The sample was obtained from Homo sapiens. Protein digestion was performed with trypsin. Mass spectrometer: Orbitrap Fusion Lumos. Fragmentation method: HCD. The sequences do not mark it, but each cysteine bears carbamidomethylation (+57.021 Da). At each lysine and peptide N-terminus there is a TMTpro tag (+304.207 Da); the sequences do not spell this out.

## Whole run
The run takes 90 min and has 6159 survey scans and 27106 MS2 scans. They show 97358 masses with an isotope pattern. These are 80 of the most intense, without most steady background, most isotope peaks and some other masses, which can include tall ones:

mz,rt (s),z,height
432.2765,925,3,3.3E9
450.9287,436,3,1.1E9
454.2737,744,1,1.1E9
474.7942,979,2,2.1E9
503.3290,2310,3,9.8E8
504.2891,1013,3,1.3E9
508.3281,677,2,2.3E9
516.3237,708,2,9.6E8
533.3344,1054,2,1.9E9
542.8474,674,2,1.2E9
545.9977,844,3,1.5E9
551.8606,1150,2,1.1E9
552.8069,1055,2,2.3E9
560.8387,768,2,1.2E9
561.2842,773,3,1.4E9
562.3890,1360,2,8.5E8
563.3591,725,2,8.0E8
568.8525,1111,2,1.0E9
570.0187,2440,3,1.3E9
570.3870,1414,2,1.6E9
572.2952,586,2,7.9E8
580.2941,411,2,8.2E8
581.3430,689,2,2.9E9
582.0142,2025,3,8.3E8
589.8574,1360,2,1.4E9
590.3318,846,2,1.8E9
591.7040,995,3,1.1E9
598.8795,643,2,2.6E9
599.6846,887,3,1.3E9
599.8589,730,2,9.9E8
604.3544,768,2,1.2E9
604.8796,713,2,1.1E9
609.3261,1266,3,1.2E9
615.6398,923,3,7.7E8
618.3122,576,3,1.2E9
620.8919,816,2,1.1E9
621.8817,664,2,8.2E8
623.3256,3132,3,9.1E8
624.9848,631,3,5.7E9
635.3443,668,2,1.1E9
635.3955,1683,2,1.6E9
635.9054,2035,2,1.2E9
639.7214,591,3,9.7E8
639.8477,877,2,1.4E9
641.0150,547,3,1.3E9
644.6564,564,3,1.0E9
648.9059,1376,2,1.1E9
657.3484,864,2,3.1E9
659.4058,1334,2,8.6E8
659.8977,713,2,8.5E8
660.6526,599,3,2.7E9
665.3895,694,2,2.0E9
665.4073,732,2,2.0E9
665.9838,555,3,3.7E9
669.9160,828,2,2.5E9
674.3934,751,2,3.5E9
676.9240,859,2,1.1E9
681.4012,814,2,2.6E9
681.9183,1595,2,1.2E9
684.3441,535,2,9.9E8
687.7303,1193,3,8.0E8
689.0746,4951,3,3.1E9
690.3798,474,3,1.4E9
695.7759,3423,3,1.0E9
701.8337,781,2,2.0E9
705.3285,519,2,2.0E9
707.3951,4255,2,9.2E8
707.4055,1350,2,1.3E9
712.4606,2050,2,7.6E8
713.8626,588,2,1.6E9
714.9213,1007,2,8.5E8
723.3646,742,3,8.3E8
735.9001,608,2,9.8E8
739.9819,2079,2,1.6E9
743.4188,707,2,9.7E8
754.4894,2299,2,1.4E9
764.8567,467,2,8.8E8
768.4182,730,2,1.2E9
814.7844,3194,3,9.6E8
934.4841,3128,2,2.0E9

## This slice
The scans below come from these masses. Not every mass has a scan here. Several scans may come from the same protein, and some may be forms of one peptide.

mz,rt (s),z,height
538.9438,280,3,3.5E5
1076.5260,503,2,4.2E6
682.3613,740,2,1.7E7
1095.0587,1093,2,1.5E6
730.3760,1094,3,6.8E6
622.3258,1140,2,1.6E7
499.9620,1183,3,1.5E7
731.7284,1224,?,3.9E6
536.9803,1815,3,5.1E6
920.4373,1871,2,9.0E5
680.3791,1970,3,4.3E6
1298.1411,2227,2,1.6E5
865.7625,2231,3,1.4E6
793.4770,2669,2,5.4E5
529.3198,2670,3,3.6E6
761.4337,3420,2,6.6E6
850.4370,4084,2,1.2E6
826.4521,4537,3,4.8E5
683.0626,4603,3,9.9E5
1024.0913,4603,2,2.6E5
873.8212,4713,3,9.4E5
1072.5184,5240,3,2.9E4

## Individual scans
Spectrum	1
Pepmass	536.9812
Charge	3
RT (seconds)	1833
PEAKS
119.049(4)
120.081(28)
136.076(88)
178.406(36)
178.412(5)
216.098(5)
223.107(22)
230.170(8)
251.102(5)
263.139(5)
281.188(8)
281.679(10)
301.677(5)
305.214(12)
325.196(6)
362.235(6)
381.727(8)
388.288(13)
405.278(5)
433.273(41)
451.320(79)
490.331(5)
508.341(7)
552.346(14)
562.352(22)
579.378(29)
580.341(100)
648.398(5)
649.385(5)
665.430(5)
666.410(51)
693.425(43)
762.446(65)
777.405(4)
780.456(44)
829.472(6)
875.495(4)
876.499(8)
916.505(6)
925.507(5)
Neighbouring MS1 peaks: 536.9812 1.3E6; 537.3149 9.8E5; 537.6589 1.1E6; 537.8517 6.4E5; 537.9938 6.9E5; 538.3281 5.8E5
Peak identities:
  451.320 y1
  579.378 y2
  666.410 y3
  829.472 y4
  916.505 y5
  362.235 b1
  433.273 b2
  580.341 b3
  693.425 b4
  780.456 b5
  562.352 y2-NH3
  281.679 y2-NH3++
  648.398 y3-H2O
  649.385 y3-NH3
  325.196 y3-NH3++
  762.446 b5-H2O
  925.507 b6-H2O
  405.278 a2
  552.346 a3
  665.430 a4
  216.098 internal SQ
  223.107 internal SY-CO
  251.102 internal SY
  120.081 F immonium
  136.076 Y immonium
  305.214 whole tag
Proposed peptide: GAFLSYSQK, secure, 99%
From: DNA-directed RNA polymerase I subunit RPA1 (POLR1A, O95602)

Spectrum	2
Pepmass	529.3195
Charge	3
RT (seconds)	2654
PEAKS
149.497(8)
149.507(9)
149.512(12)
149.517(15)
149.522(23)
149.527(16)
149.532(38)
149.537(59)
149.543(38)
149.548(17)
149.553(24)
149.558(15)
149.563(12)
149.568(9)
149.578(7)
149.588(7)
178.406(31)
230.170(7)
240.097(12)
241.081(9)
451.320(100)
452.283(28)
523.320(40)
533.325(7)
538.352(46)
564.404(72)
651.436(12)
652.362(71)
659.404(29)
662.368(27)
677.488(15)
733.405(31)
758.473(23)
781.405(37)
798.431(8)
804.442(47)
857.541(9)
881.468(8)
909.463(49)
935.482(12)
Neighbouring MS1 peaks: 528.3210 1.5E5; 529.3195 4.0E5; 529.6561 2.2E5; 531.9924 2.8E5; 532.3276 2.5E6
Peak identities:
  451.320 y1
  564.404 y2
  677.488 y3
  452.283 b1
  523.320 b2
  652.362 b3
  781.405 b4
  909.463 b5
  881.468 a5
Proposed peptide: FAEEQLLK, secure, 99%
From: G patch domain-containing protein 4 (GPATCH4, Q5T3I0)

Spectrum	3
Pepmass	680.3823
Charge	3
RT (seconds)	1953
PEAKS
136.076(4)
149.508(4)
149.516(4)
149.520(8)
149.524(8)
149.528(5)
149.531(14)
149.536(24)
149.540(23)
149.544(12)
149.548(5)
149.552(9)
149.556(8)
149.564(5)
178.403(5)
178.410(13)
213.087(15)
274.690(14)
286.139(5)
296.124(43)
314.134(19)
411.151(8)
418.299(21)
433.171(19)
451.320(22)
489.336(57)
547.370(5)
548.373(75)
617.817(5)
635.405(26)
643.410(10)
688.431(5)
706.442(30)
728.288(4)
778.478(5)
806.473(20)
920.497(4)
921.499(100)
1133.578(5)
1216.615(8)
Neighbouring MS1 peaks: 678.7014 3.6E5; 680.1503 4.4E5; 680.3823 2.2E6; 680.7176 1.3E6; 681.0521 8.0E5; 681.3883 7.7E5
Peak identities:
  451.320 y1
  548.373 y2
  274.690 y2++
  635.405 y3
  706.442 y4
  418.299 b1
  489.336 b2
  643.410 b4
  806.473 b5
  921.499 b6
  1133.578 b8
  688.431 y4-H2O
  1216.615 b9-H2O
  778.478 a5
  213.087 internal DP
  296.124 internal PDT-H2O
  314.134 internal PDT
  433.171 internal PGYD
  136.076 Y immonium
Proposed peptide: LAPGYDPDTVASPK, secure, 99%
From: E3 ubiquitin-protein ligase HECTD1 (HECTD1, Q9ULT8)

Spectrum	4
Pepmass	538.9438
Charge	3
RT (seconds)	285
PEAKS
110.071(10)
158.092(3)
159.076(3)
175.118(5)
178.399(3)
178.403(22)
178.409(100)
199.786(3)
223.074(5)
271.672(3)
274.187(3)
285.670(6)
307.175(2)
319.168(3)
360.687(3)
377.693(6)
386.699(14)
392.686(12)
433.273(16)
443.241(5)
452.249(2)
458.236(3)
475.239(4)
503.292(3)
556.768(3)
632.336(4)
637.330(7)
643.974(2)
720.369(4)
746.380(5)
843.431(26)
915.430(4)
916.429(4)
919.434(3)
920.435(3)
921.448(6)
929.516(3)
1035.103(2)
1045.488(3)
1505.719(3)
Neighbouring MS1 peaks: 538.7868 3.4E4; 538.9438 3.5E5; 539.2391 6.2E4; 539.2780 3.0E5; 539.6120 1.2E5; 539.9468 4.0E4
Peak identities:
  175.118 y1
  503.292 y4
  632.336 y5
  746.380 y6
  843.431 y7
  1045.488 y9
  433.273 b1
  285.670 b2++
  386.699 b4++
  556.768 b7++
  158.092 y1-NH3
  377.693 b4-H2O++
  110.071 H immonium
Proposed peptide: QHSDPNEQVTR, secure, 99%
From: Transcription factor AP-2-alpha (TFAP2A, P05549)

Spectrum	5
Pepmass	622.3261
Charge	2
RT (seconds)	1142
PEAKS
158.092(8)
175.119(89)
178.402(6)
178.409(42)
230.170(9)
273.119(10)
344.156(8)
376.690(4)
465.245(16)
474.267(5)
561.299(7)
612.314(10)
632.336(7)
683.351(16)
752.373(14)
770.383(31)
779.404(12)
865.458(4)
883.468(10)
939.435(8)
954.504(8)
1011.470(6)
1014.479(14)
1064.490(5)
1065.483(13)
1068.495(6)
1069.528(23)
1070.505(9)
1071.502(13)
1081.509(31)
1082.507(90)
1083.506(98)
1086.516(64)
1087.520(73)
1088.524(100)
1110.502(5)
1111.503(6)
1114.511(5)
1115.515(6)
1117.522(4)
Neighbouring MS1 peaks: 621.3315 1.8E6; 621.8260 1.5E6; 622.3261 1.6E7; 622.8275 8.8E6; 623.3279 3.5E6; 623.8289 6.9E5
Peak identities:
  175.119 y1
  474.267 y4
  561.299 y5
  632.336 y6
  779.404 y7
  465.245 b1
  612.314 b2
  683.351 b3
  770.383 b4
  883.468 b5
  954.504 b6
  1069.528 b7
  158.092 y1-NH3
  273.119 y2-NH3
  344.156 y3-NH3
  752.373 b4-H2O
  865.458 b5-H2O
Proposed peptide: CFASLADR, secure, 99%
From: E3 ubiquitin-protein ligase HECTD1 (HECTD1, Q9ULT8)

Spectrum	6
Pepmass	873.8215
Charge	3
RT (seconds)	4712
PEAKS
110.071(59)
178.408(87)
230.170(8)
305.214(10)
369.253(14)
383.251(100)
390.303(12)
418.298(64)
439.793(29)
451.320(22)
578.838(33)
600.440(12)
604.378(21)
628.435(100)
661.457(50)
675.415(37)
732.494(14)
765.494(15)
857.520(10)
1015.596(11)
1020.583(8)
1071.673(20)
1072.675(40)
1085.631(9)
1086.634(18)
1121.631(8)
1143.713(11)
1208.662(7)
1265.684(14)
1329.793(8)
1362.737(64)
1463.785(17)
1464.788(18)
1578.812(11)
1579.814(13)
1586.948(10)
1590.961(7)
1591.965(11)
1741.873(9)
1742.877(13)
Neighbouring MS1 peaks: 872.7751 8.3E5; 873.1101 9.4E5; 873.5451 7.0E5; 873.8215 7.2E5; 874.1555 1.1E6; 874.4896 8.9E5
Peak identities:
  857.520 y7
  1020.583 y8
  1121.631 y9
  1208.662 y10
  1265.684 y11
  1362.737 y12
  1463.785 y13
  1578.812 y14
  1741.873 y15
  418.298 b1
  628.435 b3
  765.494 b4
  383.251 b4++
  439.793 b5++
  578.838 b7++
  390.303 a1
  600.440 a3
  110.071 H immonium
  305.214 whole tag
  1464.788 y13 isotope
  1579.814 y14 isotope
  1742.877 y15 isotope
Proposed peptide: LPLHLYDTPGSTYNLQILTR, secure, 99%
From: E3 ubiquitin-protein ligase HECTD1 (HECTD1, Q9ULT8)

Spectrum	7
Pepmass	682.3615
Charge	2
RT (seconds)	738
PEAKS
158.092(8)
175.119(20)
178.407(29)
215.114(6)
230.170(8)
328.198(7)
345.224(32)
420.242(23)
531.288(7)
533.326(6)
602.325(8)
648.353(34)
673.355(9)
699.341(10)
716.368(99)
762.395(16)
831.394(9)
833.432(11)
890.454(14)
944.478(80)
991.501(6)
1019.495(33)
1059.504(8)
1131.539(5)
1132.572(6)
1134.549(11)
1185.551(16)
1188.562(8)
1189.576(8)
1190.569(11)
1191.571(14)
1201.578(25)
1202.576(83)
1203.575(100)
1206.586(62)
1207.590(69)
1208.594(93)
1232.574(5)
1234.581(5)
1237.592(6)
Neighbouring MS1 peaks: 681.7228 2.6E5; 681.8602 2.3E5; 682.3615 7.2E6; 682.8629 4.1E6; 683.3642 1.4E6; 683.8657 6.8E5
Peak identities:
  175.119 y1
  345.224 y3
  531.288 y5
  602.325 y6
  716.368 y7
  831.394 y8
  944.478 y9
  420.242 b1
  533.326 b2
  648.353 b3
  762.395 b4
  833.432 b5
  890.454 b6
  1019.495 b7
  1132.572 b8
  158.092 y1-NH3
  215.114 y2-NH3
  328.198 y3-NH3
  699.341 y7-NH3
  991.501 a7
  673.355 parent-H2O++
Proposed peptide: DLDNAGELGR, secure, 99%
From: DNA-directed RNA polymerase I subunit RPA1 (POLR1A, O95602)

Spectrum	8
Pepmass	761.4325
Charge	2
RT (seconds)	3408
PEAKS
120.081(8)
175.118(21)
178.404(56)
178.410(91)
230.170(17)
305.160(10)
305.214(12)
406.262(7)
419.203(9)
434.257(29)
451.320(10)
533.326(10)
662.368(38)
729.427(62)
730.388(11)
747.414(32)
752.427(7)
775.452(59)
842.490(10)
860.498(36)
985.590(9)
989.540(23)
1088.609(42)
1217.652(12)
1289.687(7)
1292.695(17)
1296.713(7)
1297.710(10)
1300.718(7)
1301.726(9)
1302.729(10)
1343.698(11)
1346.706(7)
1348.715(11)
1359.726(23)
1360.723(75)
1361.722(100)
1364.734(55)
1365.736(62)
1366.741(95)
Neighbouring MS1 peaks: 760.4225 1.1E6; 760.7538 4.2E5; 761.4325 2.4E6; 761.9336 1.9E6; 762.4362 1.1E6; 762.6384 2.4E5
Peak identities:
  175.118 y1
  747.414 y6
  860.498 y7
  989.540 y8
  1088.609 y9
  434.257 b1
  533.326 b2
  662.368 b3
  775.452 b4
  985.590 b6
  305.160 y2-NH3
  419.203 y3-NH3
  730.388 y6-NH3
  842.490 y7-H2O
  406.262 a1
  752.427 parent-H2O++
  120.081 F immonium
  305.214 whole tag
Proposed peptide: EVELPLTNFR, secure, 99%
From: E3 ubiquitin-protein ligase HECTD1 (HECTD1, Q9ULT8)

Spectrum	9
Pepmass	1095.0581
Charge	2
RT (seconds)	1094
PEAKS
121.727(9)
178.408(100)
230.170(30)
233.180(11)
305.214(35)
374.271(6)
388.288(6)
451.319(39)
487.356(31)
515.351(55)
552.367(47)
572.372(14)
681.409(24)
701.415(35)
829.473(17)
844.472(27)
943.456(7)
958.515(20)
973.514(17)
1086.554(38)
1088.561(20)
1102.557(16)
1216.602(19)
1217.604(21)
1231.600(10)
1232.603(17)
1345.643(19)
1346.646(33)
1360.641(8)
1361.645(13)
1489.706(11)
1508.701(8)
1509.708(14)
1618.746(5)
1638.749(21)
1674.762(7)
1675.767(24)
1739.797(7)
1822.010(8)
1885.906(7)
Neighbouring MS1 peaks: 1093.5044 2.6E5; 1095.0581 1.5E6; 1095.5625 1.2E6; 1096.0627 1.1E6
Peak identities:
  451.319 y1
  552.367 y2
  681.409 y3
  844.472 y4
  973.514 y5
  1102.557 y6
  1231.600 y7
  1360.641 y8
  1674.762 y11
  515.351 b2
  572.372 b3
  701.415 b4
  829.473 b5
  958.515 b6
  1216.602 b8
  1345.643 b9
  1508.701 b10
  374.271 a1
  487.356 a2
  1086.554 parent-NH3++
  305.214 whole tag
  1217.604 b8 isotope
  1509.708 b10 isotope
Proposed peptide: PIGEQEEEEYETK, secure, 99%
From: E3 ubiquitin-protein ligase HECTD1 (HECTD1, Q9ULT8)

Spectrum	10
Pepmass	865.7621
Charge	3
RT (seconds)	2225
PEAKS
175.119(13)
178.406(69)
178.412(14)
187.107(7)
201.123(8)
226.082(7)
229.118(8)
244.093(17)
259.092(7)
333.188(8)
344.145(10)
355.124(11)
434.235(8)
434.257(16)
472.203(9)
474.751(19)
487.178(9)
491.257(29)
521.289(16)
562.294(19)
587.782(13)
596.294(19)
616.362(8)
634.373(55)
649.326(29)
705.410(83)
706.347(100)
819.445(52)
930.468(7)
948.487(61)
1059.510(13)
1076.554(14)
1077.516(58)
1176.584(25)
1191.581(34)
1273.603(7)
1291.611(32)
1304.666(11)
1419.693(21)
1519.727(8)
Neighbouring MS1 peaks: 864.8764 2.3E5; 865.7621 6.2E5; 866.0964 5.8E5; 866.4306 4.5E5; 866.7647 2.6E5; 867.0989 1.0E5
Peak identities:
  175.119 y1
  333.188 y3
  434.235 y4
  491.257 y5
  562.294 y6
  649.326 y7
  706.347 y8
  1077.516 y11
  1176.584 y12
  1291.611 y13
  1519.727 y15
  434.257 b1
  521.289 b2
  634.373 b3
  705.410 b4
  819.445 b5
  948.487 b6
  1076.554 b7
  1191.581 b8
  1304.666 b9
  1419.693 b10
  1273.603 y13-H2O
  616.362 b3-H2O
  201.123 internal SL
  226.082 internal NE-H2O
  229.118 internal DL
  244.093 internal NE
  259.092 internal EE
  344.145 internal DLD
  472.203 internal QDLD
  487.178 internal NEQD
Proposed peptide: ESLANEQDLDVEELGSAGTSAR, secure, 99%
From: Helicase ARIP4 (RAD54L2, Q9Y4B4)

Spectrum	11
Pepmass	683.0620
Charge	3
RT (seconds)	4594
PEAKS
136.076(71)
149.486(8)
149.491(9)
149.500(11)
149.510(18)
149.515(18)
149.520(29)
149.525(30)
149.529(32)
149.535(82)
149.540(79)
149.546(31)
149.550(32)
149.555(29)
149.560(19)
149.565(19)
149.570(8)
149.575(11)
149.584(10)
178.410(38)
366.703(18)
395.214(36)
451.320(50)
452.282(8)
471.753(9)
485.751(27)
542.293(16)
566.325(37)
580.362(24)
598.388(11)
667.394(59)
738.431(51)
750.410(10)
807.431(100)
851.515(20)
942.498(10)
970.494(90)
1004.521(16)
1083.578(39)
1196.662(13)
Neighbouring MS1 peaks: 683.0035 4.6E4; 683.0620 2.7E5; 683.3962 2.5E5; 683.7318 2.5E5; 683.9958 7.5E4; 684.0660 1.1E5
Peak identities:
  451.320 y1
  580.362 y2
  667.394 y3
  738.431 y4
  851.515 y5
  452.282 b1
  566.325 b2
  750.410 b4
  807.431 b5
  970.494 b6
  1083.578 b7
  1196.662 b8
  942.498 a6
  136.076 Y immonium
Proposed peptide: FNPSGYLLLASEK, secure, 99%
From: FAD-dependent oxidoreductase domain-containing protein 1 (FOXRED1, Q96CU9)

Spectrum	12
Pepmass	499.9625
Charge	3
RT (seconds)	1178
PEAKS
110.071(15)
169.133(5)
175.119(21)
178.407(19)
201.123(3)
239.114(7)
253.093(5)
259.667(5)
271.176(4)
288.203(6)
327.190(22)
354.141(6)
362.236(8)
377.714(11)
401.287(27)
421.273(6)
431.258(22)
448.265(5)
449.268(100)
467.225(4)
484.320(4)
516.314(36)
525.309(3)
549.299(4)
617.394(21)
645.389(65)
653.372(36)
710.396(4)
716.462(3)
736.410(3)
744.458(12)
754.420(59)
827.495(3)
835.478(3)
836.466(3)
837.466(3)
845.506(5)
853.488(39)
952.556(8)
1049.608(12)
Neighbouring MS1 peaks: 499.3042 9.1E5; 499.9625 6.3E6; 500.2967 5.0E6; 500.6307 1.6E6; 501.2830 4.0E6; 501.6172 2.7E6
Peak identities:
  175.119 y1
  288.203 y2
  401.287 y3
  516.314 y4
  653.372 y5
  327.190 y5++
  754.420 y6
  377.714 y6++
  853.488 y7
  952.556 y8
  1049.608 y9
  525.309 y9++
  362.236 b1
  449.268 b2
  645.389 b4
  744.458 b5
  845.506 b6
  549.299 b8++
  271.176 y2-NH3
  736.410 y6-H2O
  835.478 y7-H2O
  836.466 y7-NH3
  431.258 b2-H2O
  827.495 b6-H2O
  421.273 a2
  617.394 a4
  716.462 a5
  201.123 internal VT
  239.114 internal TH
  253.093 internal HD
  354.141 internal THD
  467.225 internal THDL
  110.071 H immonium
  837.466 y7-NH3 isotope
Proposed peptide: GSPVVTHDLLR, secure, 99%
From: E3 ubiquitin-protein ligase HECTD1 (HECTD1, Q9ULT8)

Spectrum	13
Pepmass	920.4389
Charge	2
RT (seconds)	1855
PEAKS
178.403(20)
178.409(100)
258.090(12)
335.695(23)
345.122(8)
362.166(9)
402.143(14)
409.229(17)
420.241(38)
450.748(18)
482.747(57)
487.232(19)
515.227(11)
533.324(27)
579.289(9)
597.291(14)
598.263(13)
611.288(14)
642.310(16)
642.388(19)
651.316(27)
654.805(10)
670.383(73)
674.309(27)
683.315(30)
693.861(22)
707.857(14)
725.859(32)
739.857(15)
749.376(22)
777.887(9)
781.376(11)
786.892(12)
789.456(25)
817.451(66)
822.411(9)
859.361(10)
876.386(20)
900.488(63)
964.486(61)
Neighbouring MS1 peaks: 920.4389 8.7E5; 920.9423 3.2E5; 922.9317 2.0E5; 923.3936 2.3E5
Peak identities:
  362.166 y4
  876.386 y9
  420.241 b1
  533.324 b2
  670.383 b3
  817.451 b4
  964.486 b5
  611.288 b7++
  654.805 b8++
  683.315 b9++
  739.857 b10++
  859.361 y9-NH3
  900.488 b5-CH4SO
  674.309 b9-H2O++
  781.376 b11-H2O++
  642.388 a3
  789.456 a4
  258.090 internal PC
  345.122 internal PCS
  402.143 internal PCSG
  515.227 internal PCSGL
Proposed peptide: DIHFM[+15.9949]PCSGLTGAN, secure, 99%
From: Eukaryotic peptide chain release factor GTP-binding subunit ERF3A (GSPT1, P15170) (or a close relative)

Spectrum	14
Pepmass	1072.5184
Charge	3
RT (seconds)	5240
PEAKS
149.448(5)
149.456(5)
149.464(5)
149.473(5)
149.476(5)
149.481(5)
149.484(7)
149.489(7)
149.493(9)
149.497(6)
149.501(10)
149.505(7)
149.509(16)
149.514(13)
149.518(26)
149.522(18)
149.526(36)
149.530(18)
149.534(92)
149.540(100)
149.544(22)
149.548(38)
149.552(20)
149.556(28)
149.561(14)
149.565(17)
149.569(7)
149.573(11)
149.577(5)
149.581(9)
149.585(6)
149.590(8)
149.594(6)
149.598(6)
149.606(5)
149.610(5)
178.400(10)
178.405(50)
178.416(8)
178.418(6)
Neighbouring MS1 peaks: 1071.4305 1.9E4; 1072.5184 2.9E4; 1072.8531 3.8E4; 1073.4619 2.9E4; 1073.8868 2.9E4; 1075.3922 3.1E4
Peak identities: nothing assigned
Proposed peptide: unassigned

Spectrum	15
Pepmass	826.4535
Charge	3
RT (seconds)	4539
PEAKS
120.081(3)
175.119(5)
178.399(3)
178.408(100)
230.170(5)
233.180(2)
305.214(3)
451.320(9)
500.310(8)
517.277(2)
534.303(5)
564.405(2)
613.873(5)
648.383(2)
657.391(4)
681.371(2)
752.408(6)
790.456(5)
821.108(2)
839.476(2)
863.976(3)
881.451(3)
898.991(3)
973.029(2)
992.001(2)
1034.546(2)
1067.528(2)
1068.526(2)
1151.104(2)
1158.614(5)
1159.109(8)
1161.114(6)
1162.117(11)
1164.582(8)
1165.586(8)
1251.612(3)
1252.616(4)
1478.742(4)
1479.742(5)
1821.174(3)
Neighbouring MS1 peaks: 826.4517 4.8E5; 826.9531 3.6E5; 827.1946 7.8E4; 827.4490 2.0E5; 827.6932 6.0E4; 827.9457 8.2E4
Peak identities:
  175.119 y1
  534.303 y4
  681.371 y5
  752.408 y6
  881.451 y7
  1067.528 y8
  1164.582 y9
  1251.612 y10
  1478.742 y12
  500.310 b3++
  613.873 b5++
  657.391 b6++
  898.991 b10++
  517.277 y4-NH3
  648.383 b6-H2O++
  120.081 F immonium
  305.214 whole tag
  1068.526 y8 isotope
  1165.586 y9 isotope
  1252.616 y10 isotope
  1479.742 y12 isotope
Proposed peptide: KFDLNSPWEAFPVYR, secure, 99%
From: NADH dehydrogenase [ubiquinone] iron-sulfur protein 3, mitochondrial (NDUFS3, O75489)

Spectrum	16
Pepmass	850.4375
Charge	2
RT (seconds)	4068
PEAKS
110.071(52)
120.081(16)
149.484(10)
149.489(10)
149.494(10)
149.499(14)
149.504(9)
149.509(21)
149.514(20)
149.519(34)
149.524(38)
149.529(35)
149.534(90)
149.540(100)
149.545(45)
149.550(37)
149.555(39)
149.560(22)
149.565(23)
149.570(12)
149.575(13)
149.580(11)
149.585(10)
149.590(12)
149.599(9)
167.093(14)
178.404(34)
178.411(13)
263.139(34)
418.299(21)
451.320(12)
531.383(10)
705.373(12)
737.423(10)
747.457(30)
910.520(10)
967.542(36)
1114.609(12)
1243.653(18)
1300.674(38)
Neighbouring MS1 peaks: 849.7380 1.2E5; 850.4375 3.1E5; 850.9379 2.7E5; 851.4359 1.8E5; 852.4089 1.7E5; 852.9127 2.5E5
Peak identities:
  263.139 y2
  418.299 b1
  531.383 b2
  747.457 b4
  910.520 b5
  967.542 b6
  1114.609 b7
  1243.653 b8
  1300.674 b9
  110.071 H immonium
  120.081 F immonium
Proposed peptide: ILTDYGFEGHPF, secure, 99%
From: NADH dehydrogenase [ubiquinone] iron-sulfur protein 3, mitochondrial (NDUFS3, O75489)

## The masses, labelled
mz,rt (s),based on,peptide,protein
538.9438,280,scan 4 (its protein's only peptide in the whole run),QHSDPNEQVTR,TFAP2A (rests on one peptide)
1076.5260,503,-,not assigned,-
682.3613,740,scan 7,DLDNAGELGR,POLR1A
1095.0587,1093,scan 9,PIGEQEEEEYETK,HECTD1
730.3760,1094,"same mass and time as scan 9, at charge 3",PIGEQEEEEYETK,HECTD1
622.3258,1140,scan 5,CFASLADR,HECTD1
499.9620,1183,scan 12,GSPVVTHDLLR,HECTD1
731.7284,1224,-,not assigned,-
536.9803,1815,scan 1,GAFLSYSQK,POLR1A
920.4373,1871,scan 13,DIHFM[+15.9949]PCSGLTGAN,GSPT1 (or a close relative)
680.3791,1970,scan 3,LAPGYDPDTVASPK,HECTD1
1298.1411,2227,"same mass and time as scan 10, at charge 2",ESLANEQDLDVEELGSAGTSAR,RAD54L2
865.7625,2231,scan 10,ESLANEQDLDVEELGSAGTSAR,RAD54L2
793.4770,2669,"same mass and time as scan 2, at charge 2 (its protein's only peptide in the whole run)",FAEEQLLK,GPATCH4 (rests on one peptide)
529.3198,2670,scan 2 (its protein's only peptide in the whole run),FAEEQLLK,GPATCH4 (rests on one peptide)
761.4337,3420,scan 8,EVELPLTNFR,HECTD1
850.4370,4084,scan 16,ILTDYGFEGHPF,NDUFS3
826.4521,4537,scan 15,KFDLNSPWEAFPVYR,NDUFS3
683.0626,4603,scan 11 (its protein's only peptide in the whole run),FNPSGYLLLASEK,FOXRED1 (rests on one peptide)
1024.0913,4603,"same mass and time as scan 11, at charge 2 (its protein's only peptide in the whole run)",FNPSGYLLLASEK,FOXRED1 (rests on one peptide)
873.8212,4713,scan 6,LPLHLYDTPGSTYNLQILTR,HECTD1
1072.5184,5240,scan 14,not assigned,-

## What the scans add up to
- Scans 1 and 7: 2 peptides of DNA-directed RNA polymerase I subunit RPA1 (POLR1A, O95602). These scans cover residues 1087-1095 and 1376-1385 of its 1720 residues.
- Scans 3, 5, 6, 8, 9 and 12: 6 peptides of E3 ubiquitin-protein ligase HECTD1 (HECTD1, Q9ULT8). These scans cover residues 209-216, 289-299, 978-997, 1334-1347, 1742-1754 and 1831-1840 of its 2610 residues.
- Scans 15 and 16: 2 peptides of NADH dehydrogenase [ubiquinone] iron-sulfur protein 3, mitochondrial (NDUFS3, O75489). These scans cover residues 187-198 and 232-246 of its 264 residues.